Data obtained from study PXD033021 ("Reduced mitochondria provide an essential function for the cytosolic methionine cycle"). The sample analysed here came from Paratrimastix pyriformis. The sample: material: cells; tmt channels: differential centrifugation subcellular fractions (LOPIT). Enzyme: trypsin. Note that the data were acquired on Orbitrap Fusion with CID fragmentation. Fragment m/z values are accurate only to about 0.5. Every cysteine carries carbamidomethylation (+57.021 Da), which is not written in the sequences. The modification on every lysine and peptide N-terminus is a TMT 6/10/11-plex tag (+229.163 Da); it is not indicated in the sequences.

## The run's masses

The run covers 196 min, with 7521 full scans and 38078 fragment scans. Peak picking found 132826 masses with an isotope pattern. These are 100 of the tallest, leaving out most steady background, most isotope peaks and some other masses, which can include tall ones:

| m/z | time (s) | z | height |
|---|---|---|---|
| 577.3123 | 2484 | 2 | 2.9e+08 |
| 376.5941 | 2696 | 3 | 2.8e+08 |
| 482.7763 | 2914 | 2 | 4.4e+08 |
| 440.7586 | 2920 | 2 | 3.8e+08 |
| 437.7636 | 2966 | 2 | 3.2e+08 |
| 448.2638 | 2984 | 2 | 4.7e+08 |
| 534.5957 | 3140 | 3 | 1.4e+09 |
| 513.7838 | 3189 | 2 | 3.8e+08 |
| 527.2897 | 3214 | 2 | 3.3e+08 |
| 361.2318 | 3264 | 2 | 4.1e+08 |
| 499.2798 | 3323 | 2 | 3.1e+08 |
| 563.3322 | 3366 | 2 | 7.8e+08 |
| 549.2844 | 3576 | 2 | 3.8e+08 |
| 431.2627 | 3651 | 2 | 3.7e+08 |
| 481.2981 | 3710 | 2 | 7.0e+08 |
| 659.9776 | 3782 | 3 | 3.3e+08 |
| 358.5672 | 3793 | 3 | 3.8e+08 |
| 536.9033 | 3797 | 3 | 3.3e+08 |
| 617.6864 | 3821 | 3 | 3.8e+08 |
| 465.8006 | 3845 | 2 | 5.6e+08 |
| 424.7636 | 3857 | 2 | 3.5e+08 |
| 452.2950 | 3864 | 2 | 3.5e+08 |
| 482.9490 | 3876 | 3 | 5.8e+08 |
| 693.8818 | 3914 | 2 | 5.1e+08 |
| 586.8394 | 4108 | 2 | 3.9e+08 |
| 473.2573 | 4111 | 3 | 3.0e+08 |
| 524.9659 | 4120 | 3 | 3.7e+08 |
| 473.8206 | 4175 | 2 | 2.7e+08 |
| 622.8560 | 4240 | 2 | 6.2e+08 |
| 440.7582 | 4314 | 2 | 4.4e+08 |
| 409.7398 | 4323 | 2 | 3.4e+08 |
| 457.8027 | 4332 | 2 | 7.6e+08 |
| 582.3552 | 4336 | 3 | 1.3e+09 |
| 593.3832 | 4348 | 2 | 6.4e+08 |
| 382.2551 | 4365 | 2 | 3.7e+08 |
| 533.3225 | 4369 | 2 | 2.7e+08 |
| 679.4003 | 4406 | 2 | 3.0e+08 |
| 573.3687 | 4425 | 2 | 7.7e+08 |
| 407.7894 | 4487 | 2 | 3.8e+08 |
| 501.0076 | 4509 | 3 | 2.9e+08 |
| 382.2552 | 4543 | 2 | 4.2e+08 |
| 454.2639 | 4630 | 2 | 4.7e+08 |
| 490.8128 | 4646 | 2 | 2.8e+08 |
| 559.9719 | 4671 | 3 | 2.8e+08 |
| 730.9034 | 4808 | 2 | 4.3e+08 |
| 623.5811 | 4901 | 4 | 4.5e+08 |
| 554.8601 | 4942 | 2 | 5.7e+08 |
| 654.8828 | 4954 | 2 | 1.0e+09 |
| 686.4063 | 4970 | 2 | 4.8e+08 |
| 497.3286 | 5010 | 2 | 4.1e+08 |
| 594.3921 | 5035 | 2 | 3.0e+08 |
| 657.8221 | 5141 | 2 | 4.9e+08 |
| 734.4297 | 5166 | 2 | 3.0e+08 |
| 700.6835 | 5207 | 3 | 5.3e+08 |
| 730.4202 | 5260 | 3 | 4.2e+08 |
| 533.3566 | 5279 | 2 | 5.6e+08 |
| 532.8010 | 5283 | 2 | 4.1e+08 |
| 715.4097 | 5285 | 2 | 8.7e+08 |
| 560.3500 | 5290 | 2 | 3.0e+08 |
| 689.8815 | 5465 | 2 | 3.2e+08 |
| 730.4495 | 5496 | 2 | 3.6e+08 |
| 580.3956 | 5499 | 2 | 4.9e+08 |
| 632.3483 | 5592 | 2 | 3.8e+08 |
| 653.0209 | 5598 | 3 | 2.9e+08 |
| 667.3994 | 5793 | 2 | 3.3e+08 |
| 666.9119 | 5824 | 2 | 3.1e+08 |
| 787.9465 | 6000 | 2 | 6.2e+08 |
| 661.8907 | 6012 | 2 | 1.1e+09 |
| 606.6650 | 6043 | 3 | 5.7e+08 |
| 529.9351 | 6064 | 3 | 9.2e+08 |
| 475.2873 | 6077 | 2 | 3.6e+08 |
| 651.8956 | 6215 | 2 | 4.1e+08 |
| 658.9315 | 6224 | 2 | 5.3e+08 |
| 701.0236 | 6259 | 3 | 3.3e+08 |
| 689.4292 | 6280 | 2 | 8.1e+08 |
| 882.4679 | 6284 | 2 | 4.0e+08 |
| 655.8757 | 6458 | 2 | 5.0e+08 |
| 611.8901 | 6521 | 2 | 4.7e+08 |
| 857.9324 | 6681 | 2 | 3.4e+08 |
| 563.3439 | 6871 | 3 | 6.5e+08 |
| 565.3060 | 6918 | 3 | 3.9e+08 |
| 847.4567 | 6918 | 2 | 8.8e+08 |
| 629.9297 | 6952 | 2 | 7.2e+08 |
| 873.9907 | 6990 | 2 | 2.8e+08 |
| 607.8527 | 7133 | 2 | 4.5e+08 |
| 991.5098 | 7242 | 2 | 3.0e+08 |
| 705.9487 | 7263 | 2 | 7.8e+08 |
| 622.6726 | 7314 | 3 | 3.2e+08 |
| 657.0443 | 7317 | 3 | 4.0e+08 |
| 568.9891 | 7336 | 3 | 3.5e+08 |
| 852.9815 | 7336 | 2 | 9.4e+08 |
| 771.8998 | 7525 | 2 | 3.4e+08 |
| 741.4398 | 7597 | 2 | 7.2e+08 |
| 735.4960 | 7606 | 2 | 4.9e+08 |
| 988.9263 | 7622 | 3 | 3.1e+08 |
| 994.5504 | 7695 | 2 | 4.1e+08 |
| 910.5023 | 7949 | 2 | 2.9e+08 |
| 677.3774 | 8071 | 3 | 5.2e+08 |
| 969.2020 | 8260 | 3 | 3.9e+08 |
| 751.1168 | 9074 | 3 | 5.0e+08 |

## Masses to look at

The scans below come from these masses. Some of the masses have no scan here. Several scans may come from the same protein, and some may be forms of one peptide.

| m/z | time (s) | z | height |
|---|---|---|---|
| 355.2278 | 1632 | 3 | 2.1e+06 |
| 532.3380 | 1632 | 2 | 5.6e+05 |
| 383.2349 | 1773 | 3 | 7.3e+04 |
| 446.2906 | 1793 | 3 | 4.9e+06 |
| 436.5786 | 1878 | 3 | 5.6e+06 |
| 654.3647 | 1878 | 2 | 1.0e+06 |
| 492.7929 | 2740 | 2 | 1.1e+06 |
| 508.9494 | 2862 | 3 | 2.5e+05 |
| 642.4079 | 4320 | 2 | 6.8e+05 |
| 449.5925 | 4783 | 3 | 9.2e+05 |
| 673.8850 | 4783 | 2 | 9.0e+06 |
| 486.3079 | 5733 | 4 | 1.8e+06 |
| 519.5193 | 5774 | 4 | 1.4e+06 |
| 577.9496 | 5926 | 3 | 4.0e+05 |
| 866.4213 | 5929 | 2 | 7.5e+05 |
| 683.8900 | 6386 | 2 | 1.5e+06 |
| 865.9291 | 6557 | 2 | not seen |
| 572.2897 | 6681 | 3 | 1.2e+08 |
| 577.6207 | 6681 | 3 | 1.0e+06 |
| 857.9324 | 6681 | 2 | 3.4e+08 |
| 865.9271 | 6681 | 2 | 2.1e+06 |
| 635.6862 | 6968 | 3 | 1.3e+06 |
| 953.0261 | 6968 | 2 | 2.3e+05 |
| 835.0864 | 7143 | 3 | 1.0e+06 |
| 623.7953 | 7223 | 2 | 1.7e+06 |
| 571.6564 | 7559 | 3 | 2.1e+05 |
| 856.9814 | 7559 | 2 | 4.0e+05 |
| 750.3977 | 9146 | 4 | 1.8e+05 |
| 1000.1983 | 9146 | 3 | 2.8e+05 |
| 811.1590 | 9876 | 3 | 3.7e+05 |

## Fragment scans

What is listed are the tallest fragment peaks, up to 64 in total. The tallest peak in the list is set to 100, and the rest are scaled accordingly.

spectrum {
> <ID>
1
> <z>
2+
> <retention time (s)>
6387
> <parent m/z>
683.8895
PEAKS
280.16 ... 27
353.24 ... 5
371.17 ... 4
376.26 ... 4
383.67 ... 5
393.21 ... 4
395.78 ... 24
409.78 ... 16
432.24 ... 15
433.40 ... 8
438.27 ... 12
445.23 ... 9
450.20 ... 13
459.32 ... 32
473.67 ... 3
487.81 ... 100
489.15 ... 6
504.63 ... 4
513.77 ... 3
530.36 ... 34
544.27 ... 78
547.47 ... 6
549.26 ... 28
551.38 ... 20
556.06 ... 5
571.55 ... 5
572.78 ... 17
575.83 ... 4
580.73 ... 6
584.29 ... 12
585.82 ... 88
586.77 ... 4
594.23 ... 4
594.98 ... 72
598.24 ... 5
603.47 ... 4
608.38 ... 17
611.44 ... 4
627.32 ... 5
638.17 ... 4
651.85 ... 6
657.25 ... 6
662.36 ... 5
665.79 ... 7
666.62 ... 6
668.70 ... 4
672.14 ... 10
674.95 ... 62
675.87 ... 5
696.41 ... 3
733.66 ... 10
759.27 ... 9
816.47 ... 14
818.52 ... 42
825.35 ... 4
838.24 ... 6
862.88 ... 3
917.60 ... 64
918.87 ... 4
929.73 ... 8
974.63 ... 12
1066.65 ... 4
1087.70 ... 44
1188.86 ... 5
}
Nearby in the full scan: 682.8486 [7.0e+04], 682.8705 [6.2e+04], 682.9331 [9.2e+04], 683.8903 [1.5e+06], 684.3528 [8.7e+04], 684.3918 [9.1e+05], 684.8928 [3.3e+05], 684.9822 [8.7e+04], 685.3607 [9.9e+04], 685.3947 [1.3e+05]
Candidates, best first:
1) AHLGPIVGLTC	0.99
Fragment matches:
y2: 280.16
y3: 393.21
b6 2+: 409.78
y4-H2O: 432.24
b2: 438.27
y4: 450.20
b7 2+: 459.32
b8 2+: 487.81
b9 2+: 544.27
y5: 549.26
b3: 551.38
b10 2+: 594.98
b4: 608.38
y6: 662.36
parent-H2O 2+: 674.95
y7: 759.27
y8: 816.47
b6: 818.52
b7: 917.60
b8: 974.63
y10: 1066.65
b9: 1087.70
b10: 1188.86

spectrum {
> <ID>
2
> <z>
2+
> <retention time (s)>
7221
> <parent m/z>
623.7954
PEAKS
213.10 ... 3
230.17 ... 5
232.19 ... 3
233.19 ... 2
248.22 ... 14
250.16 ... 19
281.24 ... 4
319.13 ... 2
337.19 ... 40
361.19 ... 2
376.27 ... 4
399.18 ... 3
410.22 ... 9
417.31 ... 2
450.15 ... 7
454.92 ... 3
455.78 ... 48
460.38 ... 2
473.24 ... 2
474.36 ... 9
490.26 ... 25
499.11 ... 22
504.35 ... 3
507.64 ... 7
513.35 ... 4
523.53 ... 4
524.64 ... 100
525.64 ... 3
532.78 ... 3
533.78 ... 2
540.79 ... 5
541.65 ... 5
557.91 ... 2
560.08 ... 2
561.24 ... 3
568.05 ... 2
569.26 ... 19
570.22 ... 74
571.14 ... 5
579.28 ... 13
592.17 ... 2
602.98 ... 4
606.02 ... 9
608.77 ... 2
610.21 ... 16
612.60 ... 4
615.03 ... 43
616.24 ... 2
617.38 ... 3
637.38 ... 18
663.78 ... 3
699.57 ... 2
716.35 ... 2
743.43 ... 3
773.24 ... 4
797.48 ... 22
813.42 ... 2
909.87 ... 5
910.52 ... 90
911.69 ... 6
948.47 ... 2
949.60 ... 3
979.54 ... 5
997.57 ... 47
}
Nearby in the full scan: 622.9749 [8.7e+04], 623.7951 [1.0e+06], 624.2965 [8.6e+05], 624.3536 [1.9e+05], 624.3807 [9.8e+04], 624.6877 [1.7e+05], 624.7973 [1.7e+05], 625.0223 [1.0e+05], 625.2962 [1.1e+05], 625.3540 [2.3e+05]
Candidates, best first:
1) MLYCISCA	0.99
Fragment matches:
y2-H2O: 232.19
y2: 250.16
y3-H2O: 319.13
y3: 337.19
b1: 361.19
b2: 474.36
y5: 610.21
parent-H2O 2+: 615.03
b3: 637.38
b4: 797.48
b5: 910.52
b5 13C: 911.69
b6-H2O: 979.54
b6: 997.57

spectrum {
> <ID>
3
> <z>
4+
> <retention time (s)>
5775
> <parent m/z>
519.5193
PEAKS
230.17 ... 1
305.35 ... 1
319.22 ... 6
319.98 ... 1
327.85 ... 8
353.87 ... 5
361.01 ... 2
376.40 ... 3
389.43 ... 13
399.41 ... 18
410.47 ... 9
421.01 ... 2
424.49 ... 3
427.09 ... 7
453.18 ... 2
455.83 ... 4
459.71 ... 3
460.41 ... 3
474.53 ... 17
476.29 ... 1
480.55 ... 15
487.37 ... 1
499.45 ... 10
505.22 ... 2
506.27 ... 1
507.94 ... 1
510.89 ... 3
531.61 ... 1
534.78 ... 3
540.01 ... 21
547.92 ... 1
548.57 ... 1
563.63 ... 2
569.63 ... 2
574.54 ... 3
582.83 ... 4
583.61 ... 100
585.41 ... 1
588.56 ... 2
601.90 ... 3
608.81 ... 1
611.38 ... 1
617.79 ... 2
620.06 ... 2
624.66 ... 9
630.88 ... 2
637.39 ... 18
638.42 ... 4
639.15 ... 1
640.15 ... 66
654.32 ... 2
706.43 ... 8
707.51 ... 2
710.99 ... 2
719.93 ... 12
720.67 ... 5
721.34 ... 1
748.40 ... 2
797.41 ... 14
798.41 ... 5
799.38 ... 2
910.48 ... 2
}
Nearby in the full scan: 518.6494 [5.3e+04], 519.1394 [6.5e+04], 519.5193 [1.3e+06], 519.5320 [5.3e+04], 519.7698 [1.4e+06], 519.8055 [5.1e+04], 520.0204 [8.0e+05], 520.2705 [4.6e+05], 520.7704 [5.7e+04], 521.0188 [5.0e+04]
Compared with scan 2, this peptide measures about 828.47 Da heavier. Recurring here: scan 2's b3, b4 and b5.
Candidates, best first:
1) MLYCISCAVHSHIVR	0.99
Fragment matches:
y10 3+: 389.43
b4 2+: 399.41
y7 2+: 424.49
y8 2+: 459.71
b2 or y12-H2O 3+: 474.53
y12 3+: 480.55
b6 2+: 499.45
y9 2+: 540.01
y10 2+: 583.61
b3: 637.39
b3 13C: 638.42
y11 2+: 640.15
y12 2+: 719.93
b4: 797.41
b4 13C: 798.41
b5: 910.48

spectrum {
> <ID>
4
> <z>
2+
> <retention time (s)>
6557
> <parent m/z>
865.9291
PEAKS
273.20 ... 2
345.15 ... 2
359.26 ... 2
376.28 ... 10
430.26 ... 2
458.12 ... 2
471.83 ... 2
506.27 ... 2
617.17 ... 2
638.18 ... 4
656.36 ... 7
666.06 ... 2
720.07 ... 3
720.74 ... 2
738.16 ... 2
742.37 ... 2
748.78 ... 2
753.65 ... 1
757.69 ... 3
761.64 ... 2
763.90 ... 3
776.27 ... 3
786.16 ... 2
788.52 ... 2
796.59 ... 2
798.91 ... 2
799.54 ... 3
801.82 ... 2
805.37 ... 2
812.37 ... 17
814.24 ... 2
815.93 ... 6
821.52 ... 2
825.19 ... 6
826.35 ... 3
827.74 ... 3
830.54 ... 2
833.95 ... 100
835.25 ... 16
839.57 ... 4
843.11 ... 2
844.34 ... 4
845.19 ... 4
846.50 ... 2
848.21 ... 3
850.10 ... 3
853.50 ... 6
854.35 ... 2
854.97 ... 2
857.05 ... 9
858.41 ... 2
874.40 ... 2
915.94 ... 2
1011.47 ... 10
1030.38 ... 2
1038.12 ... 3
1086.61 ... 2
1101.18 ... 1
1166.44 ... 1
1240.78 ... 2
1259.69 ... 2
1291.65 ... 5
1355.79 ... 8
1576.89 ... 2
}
Candidates, best first:
1) DIM(+15.99)DNCVFDK	0.98
Fragment matches:
b1: 345.15
y1: 376.28
y6 2+: 506.27
y3: 638.18
b5: 833.95
parent-H2O 2+: 857.05
y6: 1011.47
b9: 1355.79

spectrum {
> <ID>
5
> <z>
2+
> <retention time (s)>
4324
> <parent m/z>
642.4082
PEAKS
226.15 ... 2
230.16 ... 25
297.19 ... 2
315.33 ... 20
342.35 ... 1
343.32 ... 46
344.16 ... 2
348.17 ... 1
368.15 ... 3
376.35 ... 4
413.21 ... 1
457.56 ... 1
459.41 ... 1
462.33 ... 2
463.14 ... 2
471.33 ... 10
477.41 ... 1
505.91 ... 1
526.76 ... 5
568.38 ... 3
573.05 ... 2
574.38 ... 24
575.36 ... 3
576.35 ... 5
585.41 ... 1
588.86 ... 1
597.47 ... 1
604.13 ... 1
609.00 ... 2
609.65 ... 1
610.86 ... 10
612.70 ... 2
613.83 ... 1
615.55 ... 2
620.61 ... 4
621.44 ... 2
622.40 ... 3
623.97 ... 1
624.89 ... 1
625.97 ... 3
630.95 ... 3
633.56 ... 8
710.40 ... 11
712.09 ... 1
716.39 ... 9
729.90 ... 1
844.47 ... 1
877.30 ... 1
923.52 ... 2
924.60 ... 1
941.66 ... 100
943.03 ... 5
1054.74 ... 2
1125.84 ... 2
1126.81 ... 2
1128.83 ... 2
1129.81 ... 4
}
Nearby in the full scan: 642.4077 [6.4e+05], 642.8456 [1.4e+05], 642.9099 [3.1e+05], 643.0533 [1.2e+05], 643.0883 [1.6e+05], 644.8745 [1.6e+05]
Candidates, best first:
1) IPQAAPTK	0.90
Fragment matches:
a1: 315.33
b1: 343.32
y1: 376.35
y7 2+: 471.33
b3: 568.38
y3: 574.38
y3 13C: 575.36
b4-NH3: 622.40
parent-H2O 2+: 633.56
b5: 710.40
y5: 716.39
y7: 941.66

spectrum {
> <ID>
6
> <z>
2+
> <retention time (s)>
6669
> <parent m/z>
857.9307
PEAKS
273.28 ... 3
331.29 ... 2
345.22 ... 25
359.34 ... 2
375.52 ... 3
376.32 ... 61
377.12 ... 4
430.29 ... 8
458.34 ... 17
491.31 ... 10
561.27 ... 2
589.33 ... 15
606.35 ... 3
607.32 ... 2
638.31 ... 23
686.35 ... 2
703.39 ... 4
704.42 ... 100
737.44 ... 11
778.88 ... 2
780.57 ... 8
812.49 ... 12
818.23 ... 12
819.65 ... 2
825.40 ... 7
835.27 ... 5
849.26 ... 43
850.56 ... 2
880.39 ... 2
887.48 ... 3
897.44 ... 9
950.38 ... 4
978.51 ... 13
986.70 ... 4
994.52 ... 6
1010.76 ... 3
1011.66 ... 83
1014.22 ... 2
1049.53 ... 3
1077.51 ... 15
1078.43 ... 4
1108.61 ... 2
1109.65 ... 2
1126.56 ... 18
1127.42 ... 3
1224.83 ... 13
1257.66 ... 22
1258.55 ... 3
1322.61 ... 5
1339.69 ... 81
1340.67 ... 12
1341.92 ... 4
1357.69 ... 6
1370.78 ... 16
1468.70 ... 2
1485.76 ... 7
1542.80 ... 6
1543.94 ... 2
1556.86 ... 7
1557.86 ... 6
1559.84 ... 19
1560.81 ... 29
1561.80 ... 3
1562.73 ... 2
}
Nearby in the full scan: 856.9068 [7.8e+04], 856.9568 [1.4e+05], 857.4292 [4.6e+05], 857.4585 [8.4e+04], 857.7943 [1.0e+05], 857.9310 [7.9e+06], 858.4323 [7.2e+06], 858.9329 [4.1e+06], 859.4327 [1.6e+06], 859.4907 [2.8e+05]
Relative to scan 4, the neutral mass is about 16.00 Da lighter. Shared peaks include scan 4's b1, y1, y3 and y6. Moved by the same mass: that scan's b9 to 1339.69.
Candidates, best first:
1) DIMDNCVFDK	0.99
Fragment matches:
b1: 345.22
y1: 376.32
a2: 430.29
b2: 458.34
y2: 491.31
a3: 561.27
b3: 589.33
y3: 638.31
b4-H2O: 686.35
b4: 704.42
y4: 737.44
parent-H2O 2+: 849.26
y5: 897.44
a6: 950.38
b6: 978.51
y6-NH3: 994.52
y6: 1011.66
a7: 1049.53
b7: 1077.51
b7 13C: 1078.43
y7-H2O: 1108.61
y7: 1126.56
y7 13C: 1127.42
y8: 1257.66
y8 13C: 1258.55
b9-NH3: 1322.61
b9: 1339.69
b9 13C: 1340.67
y9: 1370.78

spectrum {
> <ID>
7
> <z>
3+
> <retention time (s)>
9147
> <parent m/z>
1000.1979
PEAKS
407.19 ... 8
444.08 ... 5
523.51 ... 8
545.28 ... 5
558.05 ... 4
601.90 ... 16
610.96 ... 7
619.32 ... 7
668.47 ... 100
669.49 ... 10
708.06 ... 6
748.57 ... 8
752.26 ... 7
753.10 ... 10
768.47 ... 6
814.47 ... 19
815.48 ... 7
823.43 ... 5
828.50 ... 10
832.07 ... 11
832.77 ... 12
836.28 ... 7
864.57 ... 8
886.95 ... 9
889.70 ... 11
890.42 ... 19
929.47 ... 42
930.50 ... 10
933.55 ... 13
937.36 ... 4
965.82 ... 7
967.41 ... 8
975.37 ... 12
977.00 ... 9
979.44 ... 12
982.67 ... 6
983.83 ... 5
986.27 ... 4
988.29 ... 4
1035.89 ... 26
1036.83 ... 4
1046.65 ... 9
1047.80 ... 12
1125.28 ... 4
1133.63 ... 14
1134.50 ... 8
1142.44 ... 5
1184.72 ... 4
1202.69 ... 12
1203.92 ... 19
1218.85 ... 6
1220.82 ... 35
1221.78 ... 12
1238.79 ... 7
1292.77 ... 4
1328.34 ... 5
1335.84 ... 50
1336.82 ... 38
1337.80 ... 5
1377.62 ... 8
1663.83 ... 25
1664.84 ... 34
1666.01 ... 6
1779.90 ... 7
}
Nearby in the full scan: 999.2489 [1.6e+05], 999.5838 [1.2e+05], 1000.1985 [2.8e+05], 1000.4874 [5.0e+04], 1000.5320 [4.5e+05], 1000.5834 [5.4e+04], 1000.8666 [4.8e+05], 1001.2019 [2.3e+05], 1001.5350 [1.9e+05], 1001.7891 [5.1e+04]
Candidates, best first:
1) VVESALFASSPDACPPLVDPTASIVAR	0.99
Fragment matches:
y5: 545.28
y13 2+: 668.47
y14 2+: 748.57
y8: 814.47
y8 13C: 815.48
b14-H2O 2+: 823.43
b6: 828.50
y17 2+: 890.42
y9: 929.47
y9 13C: 930.50
y18 2+: 933.55
y19 2+ or b17-H2O 2+: 977.00
b17 2+: 986.27
b18 2+: 1035.89
b8: 1046.65
b9: 1133.63
b9 13C: 1134.50
y22 2+: 1142.44
b10-H2O: 1202.69
b22-H2O 2+: 1218.85
y12: 1238.79
y26 2+ or y13: 1335.84
b25 2+: 1377.62
b14: 1663.83
y16-NH3: 1664.84
y16-NH3 13C: 1666.01

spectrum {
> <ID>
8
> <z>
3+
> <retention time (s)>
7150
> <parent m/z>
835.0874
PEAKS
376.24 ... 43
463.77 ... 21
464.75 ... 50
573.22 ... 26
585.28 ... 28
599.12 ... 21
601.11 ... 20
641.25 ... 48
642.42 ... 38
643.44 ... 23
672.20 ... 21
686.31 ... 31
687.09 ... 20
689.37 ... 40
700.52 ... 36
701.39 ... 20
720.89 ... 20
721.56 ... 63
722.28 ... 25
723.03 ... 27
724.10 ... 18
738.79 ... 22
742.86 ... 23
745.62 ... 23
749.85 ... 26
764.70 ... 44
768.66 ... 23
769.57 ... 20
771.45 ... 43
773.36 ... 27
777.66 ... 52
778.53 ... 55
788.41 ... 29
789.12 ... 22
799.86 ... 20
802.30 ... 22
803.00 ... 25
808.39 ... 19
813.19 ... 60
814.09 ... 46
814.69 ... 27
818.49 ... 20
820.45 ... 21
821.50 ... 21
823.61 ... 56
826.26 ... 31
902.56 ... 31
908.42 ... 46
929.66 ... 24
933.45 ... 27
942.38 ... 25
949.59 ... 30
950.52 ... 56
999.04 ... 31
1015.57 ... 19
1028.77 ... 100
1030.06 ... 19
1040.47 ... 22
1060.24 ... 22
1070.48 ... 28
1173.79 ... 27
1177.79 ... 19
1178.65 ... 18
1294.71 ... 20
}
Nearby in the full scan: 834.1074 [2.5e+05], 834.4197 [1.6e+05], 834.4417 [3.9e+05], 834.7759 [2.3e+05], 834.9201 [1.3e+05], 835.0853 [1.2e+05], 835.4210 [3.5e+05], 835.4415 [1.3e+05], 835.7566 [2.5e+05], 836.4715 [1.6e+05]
Candidates, best first:
1) VQGADMTQHEDLFLSLAENR	0.90
Fragment matches:
b4 or y5-NH3: 585.28
y6: 689.37
b5: 700.52
b5 13C: 701.39
b11 2+: 721.56
y12 2+: 722.28
y7: 802.30
y15 2+: 902.56
b14 2+: 908.42
y8: 949.59
y10: 1177.79

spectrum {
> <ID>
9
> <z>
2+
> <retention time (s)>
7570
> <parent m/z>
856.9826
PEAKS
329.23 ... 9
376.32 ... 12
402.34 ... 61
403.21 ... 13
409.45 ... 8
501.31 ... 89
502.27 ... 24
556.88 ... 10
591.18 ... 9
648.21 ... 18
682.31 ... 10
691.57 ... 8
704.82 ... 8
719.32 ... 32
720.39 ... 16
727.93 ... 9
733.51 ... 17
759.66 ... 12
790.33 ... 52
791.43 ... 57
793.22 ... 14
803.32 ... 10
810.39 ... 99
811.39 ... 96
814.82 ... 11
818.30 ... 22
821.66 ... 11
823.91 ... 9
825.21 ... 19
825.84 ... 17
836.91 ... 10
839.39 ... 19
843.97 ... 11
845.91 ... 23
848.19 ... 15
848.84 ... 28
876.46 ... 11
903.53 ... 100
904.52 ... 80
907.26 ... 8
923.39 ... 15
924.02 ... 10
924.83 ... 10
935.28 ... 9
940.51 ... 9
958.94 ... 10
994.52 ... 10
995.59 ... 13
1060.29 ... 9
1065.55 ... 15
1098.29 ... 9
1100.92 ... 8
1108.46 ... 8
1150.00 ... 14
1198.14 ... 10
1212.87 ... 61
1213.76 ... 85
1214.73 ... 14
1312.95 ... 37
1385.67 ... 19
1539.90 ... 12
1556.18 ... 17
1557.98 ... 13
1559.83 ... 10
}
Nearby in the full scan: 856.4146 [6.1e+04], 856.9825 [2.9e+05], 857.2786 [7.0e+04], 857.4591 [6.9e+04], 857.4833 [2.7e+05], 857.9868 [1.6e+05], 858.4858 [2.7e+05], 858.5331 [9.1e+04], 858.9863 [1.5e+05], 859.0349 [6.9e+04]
Candidates, best first:
1) VGDFAALPPVDINR	0.90
Fragment matches:
b1: 329.23
y3: 402.34
y3 13C: 403.21
b3: 501.31
b3 13C: 502.27
b4: 648.21
b5: 719.32
b5 13C: 720.39
b6: 790.33
y7: 810.39
parent-H2O 2+: 848.19
b7: 903.53
y8: 923.39
y9: 994.52
y10: 1065.55
y11: 1212.87

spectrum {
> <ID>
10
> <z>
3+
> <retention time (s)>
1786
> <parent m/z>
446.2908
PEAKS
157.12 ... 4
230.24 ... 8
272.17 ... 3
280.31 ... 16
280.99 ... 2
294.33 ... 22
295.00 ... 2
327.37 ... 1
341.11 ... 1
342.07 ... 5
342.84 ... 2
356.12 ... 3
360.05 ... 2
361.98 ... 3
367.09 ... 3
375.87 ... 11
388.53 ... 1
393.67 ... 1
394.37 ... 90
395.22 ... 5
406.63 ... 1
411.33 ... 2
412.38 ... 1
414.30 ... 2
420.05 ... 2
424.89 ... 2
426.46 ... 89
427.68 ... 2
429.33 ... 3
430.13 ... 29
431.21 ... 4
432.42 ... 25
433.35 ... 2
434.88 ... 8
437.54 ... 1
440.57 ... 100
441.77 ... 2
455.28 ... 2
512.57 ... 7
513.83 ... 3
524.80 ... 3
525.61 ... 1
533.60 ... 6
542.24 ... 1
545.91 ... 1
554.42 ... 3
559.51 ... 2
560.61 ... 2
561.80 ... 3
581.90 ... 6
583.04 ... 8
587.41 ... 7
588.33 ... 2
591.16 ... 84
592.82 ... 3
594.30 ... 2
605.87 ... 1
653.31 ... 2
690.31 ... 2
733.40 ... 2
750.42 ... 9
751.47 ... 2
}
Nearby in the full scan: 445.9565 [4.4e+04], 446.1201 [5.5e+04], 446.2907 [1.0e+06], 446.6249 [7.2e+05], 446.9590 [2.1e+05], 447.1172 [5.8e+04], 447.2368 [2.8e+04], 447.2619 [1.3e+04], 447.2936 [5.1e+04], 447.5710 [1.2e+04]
Candidates, best first:
1) KPPQRPR	0.60
Fragment matches:
y1-H2O: 157.12
y2: 272.17
b1 2+: 294.33
y6 2+: 375.87
parent-H2O 3+: 440.57
b4 2+: 455.28
b5 2+: 533.60
b6 2+: 581.90
b1: 587.41
b1 13C: 588.33
y6: 750.42
y6 13C: 751.47

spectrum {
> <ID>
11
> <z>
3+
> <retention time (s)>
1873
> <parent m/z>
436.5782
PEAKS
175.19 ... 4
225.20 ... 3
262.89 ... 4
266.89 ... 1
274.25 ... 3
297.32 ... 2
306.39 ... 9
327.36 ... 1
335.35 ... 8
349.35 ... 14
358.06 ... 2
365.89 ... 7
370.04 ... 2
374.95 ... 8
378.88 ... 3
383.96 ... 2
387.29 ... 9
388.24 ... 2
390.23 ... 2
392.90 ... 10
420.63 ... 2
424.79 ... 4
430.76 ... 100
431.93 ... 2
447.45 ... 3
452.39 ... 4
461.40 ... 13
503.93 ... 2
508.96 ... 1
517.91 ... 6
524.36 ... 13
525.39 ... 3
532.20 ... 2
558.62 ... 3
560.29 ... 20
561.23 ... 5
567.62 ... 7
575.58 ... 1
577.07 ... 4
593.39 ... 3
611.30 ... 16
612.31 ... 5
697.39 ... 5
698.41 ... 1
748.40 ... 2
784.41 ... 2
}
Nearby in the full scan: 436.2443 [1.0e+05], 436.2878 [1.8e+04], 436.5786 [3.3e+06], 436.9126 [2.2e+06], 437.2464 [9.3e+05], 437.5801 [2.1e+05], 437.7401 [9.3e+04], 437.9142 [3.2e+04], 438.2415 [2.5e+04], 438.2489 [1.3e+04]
Candidates, best first:
1) CAVHSHIVR	0.99
Fragment matches:
y1: 175.19
y4 2+: 262.89
y2: 274.25
y5 2+: 306.39
b4 2+: 349.35
y6 2+: 374.95
y3: 387.29
y3 13C: 388.24
b1: 390.23
b5 2+: 392.90
parent-H2O 3+: 430.76
b6-H2O 2+: 452.39
b6 2+ or b2: 461.40
b7 2+: 517.91
y4: 524.36
y4 13C: 525.39
b3: 560.29
b3 13C: 561.23
y5-H2O: 593.39
y5: 611.30
y5 13C: 612.31
b4: 697.39
b4 13C: 698.41
y6: 748.40
b5: 784.41

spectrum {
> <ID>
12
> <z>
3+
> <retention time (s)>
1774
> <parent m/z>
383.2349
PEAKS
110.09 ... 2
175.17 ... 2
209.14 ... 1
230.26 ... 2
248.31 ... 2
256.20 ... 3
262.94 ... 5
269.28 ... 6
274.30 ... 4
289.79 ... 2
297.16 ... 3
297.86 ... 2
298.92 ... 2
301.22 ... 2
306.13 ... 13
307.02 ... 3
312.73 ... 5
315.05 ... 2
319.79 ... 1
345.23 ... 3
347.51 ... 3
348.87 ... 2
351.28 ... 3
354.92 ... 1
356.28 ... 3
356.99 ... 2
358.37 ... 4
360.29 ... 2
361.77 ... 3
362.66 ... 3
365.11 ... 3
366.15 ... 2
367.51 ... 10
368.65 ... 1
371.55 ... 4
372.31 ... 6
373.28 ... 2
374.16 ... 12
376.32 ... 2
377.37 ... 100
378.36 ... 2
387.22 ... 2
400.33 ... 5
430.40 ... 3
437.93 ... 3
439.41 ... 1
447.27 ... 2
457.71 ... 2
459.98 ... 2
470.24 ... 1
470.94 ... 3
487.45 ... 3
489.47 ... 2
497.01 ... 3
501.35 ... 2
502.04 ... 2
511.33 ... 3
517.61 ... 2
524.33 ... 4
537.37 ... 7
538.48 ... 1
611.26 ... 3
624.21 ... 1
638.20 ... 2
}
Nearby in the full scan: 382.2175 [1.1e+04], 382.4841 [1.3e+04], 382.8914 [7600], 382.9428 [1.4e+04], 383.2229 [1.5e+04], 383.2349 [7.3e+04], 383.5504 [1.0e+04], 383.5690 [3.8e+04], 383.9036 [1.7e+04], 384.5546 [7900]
Relative to scan 11, this peptide measures about 160.03 Da lighter. Shared peaks include that scan's y1, y2, y4 and y5 2+. Shifted by that mass, divided by the ion's charge: that scan's b3 to 400.33 (b2 here), b4 to 537.37 (b3 here), b5 2+ to 312.73 (b4 2+ here), b7 2+ to 437.93 (b6 2+ here).
Candidates, best first:
1) AVHSHIVR	0.99
Fragment matches:
imm. H: 110.09
y1: 175.17
y2-H2O: 256.20
y2: 274.30
y5 2+: 306.13
b4 2+: 312.73
parent-H2O 3+: 377.37
b2: 400.33
b6 2+: 437.93
b7 2+: 487.45
y4: 524.33
b3: 537.37
b3 13C: 538.48

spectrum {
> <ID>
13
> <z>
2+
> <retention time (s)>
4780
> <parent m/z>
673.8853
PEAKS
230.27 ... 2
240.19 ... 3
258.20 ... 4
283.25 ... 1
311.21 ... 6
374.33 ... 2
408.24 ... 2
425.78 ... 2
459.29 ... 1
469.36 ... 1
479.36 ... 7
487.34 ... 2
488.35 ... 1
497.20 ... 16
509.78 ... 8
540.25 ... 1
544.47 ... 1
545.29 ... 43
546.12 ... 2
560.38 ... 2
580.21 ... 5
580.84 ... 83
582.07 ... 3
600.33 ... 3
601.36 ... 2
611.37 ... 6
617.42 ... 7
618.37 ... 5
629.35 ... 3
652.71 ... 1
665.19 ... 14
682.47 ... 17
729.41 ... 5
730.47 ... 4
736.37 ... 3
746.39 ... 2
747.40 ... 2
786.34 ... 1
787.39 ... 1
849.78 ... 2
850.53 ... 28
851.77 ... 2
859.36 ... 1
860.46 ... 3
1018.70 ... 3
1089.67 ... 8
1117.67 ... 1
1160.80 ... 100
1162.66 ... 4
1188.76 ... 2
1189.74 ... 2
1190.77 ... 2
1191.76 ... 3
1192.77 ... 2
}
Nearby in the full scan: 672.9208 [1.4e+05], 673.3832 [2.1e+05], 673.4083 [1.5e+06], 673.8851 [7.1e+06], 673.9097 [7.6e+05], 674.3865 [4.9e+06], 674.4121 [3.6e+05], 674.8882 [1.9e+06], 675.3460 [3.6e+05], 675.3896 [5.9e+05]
Candidates, best first:
1) APAAAAPAPAAAPA	0.99
Fragment matches:
y3-H2O: 240.19
y3: 258.20
y4-H2O: 311.21
y6-H2O: 479.36
y6: 497.20
b5: 611.37
parent-H2O 2+: 665.19
b6: 682.47
y9: 736.37
b8: 850.53
y11-H2O: 860.46
b10: 1018.70
b11: 1089.67
b12: 1160.80

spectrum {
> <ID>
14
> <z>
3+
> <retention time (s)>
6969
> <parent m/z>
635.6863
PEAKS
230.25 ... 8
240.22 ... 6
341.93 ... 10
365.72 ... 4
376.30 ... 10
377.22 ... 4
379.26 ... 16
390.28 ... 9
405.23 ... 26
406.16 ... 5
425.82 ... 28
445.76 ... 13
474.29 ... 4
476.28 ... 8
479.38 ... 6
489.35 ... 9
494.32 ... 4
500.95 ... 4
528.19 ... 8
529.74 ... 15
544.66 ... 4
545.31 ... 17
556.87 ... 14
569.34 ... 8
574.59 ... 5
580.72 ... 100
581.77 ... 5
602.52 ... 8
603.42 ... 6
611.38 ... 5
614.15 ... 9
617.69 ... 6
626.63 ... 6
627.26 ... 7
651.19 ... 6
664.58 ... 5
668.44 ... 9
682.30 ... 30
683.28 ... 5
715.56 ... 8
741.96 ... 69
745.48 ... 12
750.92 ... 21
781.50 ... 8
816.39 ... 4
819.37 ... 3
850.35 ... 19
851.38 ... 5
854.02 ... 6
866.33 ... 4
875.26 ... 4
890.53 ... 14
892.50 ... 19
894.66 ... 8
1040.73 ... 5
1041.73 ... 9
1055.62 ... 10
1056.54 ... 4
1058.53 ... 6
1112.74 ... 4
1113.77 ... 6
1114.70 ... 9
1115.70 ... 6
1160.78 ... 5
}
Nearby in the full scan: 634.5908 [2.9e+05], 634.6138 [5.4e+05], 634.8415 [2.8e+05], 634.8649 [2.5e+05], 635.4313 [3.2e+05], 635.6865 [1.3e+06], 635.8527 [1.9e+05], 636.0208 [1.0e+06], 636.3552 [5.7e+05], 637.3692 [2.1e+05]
Compared with scan 13, this peptide measures about 558.28 Da heavier. Recurring here: scan 13's b5, b6, b8 and b12. Shifted by that mass: that scan's y3 to 816.39 (y9 here), y6 to 1055.62 (y12 here).
Candidates, best first:
1) APAAAAPAPAAAPATAPAAF	0.90
Fragment matches:
b6 2+: 341.93
b7 2+: 390.28
y4: 405.23
y4 13C: 406.16
b8 2+: 425.82
y5: 476.28
b11 2+: 545.31
b12 2+: 580.72
b5: 611.38
b6: 682.30
b6 13C: 683.28
b15 2+: 715.56
b16-H2O 2+: 741.96
y8: 745.48
b16 2+: 750.92
y9: 816.39
b8: 850.35
b8 13C: 851.38
y12: 1055.62
y12 13C: 1056.54
b12: 1160.78

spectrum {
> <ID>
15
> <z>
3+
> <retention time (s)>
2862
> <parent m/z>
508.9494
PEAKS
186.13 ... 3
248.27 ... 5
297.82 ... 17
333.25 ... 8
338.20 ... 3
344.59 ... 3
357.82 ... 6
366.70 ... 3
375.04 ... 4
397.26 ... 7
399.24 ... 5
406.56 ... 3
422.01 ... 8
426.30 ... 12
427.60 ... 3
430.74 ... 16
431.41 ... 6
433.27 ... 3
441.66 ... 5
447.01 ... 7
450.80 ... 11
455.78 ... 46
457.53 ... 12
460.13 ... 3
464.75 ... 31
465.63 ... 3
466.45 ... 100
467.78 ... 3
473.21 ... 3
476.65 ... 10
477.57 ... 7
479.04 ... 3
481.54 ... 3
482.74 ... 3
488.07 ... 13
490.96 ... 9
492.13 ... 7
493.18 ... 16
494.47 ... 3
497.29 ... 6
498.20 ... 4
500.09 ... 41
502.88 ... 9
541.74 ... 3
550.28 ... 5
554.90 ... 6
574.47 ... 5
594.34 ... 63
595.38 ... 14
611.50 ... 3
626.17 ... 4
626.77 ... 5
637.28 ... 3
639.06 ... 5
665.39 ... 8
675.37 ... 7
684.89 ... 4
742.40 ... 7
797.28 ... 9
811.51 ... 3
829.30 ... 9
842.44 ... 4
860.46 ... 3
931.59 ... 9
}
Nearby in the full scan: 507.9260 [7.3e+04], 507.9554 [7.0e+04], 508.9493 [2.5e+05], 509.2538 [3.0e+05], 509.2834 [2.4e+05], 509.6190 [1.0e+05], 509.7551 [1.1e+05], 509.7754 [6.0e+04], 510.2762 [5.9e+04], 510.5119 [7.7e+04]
Candidates, best first:
1) TATATGQAPAPGPR	0.99
Fragment matches:
y6 2+: 297.82
y7 2+: 333.25
y8 2+: 397.26
y4: 426.30
b7 2+: 430.74
b8-H2O 2+: 457.53
b8 2+: 466.45
y10 2+: 476.65
y5: 497.29
b10 2+: 550.28
b4: 574.47
y6: 594.34
y6 13C: 595.38
y7: 665.39
b5: 675.37
b7-H2O: 842.44
b7: 860.46
b8: 931.59

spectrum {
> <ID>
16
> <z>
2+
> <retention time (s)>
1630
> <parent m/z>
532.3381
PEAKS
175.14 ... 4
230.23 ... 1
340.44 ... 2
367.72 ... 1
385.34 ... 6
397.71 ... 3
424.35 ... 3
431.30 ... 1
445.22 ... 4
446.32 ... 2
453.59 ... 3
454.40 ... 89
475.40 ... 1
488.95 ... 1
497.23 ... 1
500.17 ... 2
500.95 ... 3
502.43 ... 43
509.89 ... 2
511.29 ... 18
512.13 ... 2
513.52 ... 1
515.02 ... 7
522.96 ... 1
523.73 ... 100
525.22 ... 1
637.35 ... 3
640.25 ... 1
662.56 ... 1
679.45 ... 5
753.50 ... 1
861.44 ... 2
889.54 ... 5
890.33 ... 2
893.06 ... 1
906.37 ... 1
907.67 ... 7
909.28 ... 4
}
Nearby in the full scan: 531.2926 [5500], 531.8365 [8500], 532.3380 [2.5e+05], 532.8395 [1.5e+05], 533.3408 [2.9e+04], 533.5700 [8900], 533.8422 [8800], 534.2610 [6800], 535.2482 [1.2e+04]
Candidates, best first:
1) GHVRPIR	0.85
Fragment matches:
y1: 175.14
y3: 385.34
b2: 424.35
parent-H2O 2+: 523.73
b4: 679.45
b6: 889.54

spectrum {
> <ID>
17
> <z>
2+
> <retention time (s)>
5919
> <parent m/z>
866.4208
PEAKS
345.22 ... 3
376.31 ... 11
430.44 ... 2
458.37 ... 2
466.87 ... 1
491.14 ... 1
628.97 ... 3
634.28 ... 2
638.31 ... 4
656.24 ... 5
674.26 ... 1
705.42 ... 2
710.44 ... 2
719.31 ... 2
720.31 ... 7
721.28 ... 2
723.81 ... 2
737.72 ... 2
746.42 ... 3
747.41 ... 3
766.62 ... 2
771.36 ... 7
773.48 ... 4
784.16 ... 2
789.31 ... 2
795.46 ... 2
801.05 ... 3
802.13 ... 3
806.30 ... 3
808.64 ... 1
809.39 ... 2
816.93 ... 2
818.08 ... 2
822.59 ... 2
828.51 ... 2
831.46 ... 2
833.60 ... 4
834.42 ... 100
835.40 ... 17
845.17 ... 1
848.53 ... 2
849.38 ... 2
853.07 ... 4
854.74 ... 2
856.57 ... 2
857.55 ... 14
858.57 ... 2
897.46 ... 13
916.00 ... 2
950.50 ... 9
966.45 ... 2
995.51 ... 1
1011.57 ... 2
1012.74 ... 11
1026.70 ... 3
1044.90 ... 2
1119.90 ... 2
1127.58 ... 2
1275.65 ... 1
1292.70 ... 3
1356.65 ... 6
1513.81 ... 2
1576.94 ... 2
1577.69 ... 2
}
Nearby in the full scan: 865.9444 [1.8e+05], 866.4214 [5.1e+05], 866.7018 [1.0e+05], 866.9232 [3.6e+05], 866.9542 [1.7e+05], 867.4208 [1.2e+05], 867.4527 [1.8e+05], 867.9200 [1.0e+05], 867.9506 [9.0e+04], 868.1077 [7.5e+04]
Compared with scan 4, this peptide measures about 0.98 Da heavier. Recurring here: that scan's b1, y1 and y3.
Candidates, best first:
1) DIM(+15.99)DN(+0.98)CVFDK	0.99
Fragment matches:
b1: 345.22
y1: 376.31
y8-H2O 2+: 628.97
y3: 638.31
b4: 720.31
b4 13C: 721.28
b5: 835.40
parent-H2O 2+: 857.55
y5: 897.46
y6: 1012.74
y7: 1127.58
b9: 1356.65

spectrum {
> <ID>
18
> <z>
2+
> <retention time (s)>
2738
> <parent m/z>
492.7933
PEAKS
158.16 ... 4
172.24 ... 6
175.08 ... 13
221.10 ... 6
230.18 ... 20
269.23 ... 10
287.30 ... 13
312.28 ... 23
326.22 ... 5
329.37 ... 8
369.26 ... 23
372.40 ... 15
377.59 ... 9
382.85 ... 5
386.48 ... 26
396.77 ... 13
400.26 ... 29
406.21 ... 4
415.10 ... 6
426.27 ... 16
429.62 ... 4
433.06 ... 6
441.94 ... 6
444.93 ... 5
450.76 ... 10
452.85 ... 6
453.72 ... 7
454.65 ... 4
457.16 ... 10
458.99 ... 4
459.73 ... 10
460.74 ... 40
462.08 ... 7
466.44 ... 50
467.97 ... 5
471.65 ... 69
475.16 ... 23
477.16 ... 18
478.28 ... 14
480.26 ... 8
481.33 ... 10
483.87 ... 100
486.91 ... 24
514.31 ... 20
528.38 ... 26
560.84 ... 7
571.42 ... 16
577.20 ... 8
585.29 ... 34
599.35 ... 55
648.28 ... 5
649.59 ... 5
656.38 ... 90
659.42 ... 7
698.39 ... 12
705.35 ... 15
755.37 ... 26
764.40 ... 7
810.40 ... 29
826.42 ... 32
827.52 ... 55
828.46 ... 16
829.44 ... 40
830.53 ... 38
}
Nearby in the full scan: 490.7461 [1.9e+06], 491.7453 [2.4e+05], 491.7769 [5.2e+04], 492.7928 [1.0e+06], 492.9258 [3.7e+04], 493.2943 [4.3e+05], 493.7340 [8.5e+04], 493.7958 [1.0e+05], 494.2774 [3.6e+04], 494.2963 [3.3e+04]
Candidates, best first:
1) GLAGAGPGR	0.99
Fragment matches:
y1-NH3: 158.16
y1: 175.08
b1: 287.30
y3: 329.37
y4-NH3: 369.26
a2: 372.40
b2: 400.26
y5: 457.16
parent-H2O 2+: 483.87
y6: 514.31
b4: 528.38
y7: 585.29
b5: 599.35
b6: 656.38
y8: 698.39
b8: 810.40

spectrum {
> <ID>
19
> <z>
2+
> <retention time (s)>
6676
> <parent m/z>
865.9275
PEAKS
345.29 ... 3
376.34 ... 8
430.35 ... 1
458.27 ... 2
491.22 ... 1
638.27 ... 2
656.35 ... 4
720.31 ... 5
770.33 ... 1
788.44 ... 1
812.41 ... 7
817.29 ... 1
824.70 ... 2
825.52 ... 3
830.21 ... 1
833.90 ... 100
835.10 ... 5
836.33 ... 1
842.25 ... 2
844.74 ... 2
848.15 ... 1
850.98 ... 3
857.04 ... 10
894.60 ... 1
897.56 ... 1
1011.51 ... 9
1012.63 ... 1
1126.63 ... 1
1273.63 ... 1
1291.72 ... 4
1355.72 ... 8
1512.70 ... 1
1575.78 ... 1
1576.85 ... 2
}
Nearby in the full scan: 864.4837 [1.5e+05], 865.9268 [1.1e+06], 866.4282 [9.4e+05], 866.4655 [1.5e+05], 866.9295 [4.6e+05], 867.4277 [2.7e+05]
Same precursor as scan 4, but 2 min later. Shared peaks include that scan's b1, b9, y1 and y6.
Candidates, best first:
1) DIM(+15.99)DNCVFDK	0.99
Fragment matches:
b1: 345.29
y1: 376.34
parent-H2O 2+: 857.04
y6: 1011.51
y6 13C: 1012.63
b9: 1355.72

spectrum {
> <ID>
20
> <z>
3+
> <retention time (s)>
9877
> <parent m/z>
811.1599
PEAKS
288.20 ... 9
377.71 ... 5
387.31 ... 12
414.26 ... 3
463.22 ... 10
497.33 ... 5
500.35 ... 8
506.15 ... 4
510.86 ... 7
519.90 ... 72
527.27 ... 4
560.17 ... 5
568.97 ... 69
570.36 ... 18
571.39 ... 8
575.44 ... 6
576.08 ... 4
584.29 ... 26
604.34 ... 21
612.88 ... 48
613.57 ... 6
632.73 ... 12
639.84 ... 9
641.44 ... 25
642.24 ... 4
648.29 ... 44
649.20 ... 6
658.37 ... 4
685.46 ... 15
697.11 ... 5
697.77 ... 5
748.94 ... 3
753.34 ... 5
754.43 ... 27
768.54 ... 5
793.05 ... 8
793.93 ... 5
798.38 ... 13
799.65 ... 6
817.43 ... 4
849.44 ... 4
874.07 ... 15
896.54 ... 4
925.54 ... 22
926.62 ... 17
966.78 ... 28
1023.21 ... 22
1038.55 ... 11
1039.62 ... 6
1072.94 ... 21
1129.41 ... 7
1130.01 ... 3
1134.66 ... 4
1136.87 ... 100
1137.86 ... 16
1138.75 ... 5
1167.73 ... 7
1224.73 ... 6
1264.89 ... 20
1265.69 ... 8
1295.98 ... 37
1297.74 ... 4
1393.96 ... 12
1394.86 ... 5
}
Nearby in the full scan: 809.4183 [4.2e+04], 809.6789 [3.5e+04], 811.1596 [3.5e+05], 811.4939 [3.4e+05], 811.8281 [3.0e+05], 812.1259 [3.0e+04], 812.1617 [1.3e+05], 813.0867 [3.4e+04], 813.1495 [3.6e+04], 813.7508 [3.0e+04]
Candidates, best first:
1) ALGVALGNIEGAPIQLNALVLR	0.99
Fragment matches:
y2: 288.20
y3: 387.31
b2: 414.26
y4: 500.35
b9 2+: 519.90
y10 2+: 568.97
b4: 570.36
y11 2+ or b11-H2O 2+: 604.34
b11 2+: 612.88
y12 2+: 632.73
b5: 641.44
b5 13C: 642.24
b12 2+: 648.29
y6: 685.46
b13 2+: 697.11
y13 2+: 697.77
b6 or y14 2+: 754.43
y7: 798.38
b15 2+: 817.43
b16 2+: 874.07
b8: 925.54
b18 2+: 966.78
b19 2+: 1023.21
b9: 1038.55
b20 2+: 1072.94
b21 2+: 1129.41
y10: 1136.87
y10 13C: 1137.86
b10: 1167.73
b11: 1224.73
y12: 1264.89
y12 13C: 1265.69
b12: 1295.98
y13: 1393.96
y13 13C: 1394.86

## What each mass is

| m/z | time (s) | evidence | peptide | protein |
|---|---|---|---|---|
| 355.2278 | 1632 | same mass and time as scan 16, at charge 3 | GHVRPIR | peptidylprolyl isomerase (A0ABQ8UMI2) |
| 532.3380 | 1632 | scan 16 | GHVRPIR | peptidylprolyl isomerase (A0ABQ8UMI2) |
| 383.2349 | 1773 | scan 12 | AVHSHIVR | peptidylprolyl isomerase (A0ABQ8UMI2) |
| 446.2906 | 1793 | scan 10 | KPPQRPR (uncertain) | peptidylprolyl isomerase (A0ABQ8UMI2), if the peptide is right |
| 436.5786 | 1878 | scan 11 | CAVHSHIVR | peptidylprolyl isomerase (A0ABQ8UMI2) |
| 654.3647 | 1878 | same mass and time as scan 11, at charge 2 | CAVHSHIVR | peptidylprolyl isomerase (A0ABQ8UMI2) |
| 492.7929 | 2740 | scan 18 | GLAGAGPGR | Vacuolar protein sorting-associated protein 13 (A0ABQ8UMH0) |
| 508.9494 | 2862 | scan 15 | TATATGQAPAPGPR | Vacuolar protein sorting-associated protein 13 (A0ABQ8UMH0) |
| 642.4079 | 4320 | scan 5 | IPQAAPTK | Vacuolar protein sorting-associated protein 13 (A0ABQ8UMH0) |
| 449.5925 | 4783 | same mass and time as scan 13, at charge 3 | APAAAAPAPAAAPA | peptidylprolyl isomerase (A0ABQ8UMI2) |
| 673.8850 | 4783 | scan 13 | APAAAAPAPAAAPA | peptidylprolyl isomerase (A0ABQ8UMI2) |
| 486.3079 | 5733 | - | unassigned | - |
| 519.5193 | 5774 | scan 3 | MLYCISCAVHSHIVR | peptidylprolyl isomerase (A0ABQ8UMI2) |
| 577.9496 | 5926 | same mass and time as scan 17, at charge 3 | DIM(+15.99)DN(+0.98)CVFDK | peptidylprolyl isomerase (A0ABQ8UMI2) |
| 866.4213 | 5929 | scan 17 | DIM(+15.99)DN(+0.98)CVFDK | peptidylprolyl isomerase (A0ABQ8UMI2) |
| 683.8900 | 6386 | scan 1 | AHLGPIVGLTC | peptidylprolyl isomerase (A0ABQ8UMI2) |
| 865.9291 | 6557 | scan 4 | DIM(+15.99)DNCVFDK | peptidylprolyl isomerase (A0ABQ8UMI2) |
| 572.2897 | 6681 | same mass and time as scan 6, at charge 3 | DIMDNCVFDK | peptidylprolyl isomerase (A0ABQ8UMI2) |
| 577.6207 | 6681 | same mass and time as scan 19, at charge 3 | DIM(+15.99)DNCVFDK | peptidylprolyl isomerase (A0ABQ8UMI2) |
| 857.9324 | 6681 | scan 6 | DIMDNCVFDK | peptidylprolyl isomerase (A0ABQ8UMI2) |
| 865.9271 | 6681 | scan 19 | DIM(+15.99)DNCVFDK | peptidylprolyl isomerase (A0ABQ8UMI2) |
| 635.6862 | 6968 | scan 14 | APAAAAPAPAAAPATAPAAF | peptidylprolyl isomerase (A0ABQ8UMI2) |
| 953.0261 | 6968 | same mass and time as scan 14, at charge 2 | APAAAAPAPAAAPATAPAAF | peptidylprolyl isomerase (A0ABQ8UMI2) |
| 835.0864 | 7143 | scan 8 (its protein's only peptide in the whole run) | VQGADMTQHEDLFLSLAENR | U3 small nucleolar ribonucleoprotein LCP5 (A0ABQ8UT00) (rests on one peptide) |
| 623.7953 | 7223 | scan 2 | MLYCISCA | peptidylprolyl isomerase (A0ABQ8UMI2) |
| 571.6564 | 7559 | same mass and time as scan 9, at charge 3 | VGDFAALPPVDINR | Vacuolar protein sorting-associated protein 13 (A0ABQ8UMH0) |
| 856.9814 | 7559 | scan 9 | VGDFAALPPVDINR | Vacuolar protein sorting-associated protein 13 (A0ABQ8UMH0) |
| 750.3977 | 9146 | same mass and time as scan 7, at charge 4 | VVESALFASSPDACPPLVDPTASIVAR | Vacuolar protein sorting-associated protein 13 (A0ABQ8UMH0) |
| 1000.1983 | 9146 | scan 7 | VVESALFASSPDACPPLVDPTASIVAR | Vacuolar protein sorting-associated protein 13 (A0ABQ8UMH0) |
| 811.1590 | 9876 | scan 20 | ALGVALGNIEGAPIQLNALVLR | Vacuolar protein sorting-associated protein 13 (A0ABQ8UMH0) |

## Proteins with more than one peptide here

- Scans 1, 2, 3, 4, 6, 11, 12, 13, 14, 16, 17 and 19: 9 peptides of peptidylprolyl isomerase (PAPYR_3419, A0ABQ8UMI2). These scans cover residues 152-162, 766-772, 802-811, 821-835 and 874-893 of its 893 residues. Scan 10 may belong here too.
- Scans 5, 7, 9, 15, 18 and 20: 6 peptides of Vacuolar protein sorting-associated protein 13 (PAPYR_3397, A0ABQ8UMH0). These scans cover residues 73-86, 502-515, 672-698, 758-766, 843-850 and 1716-1737 of its 2118 residues.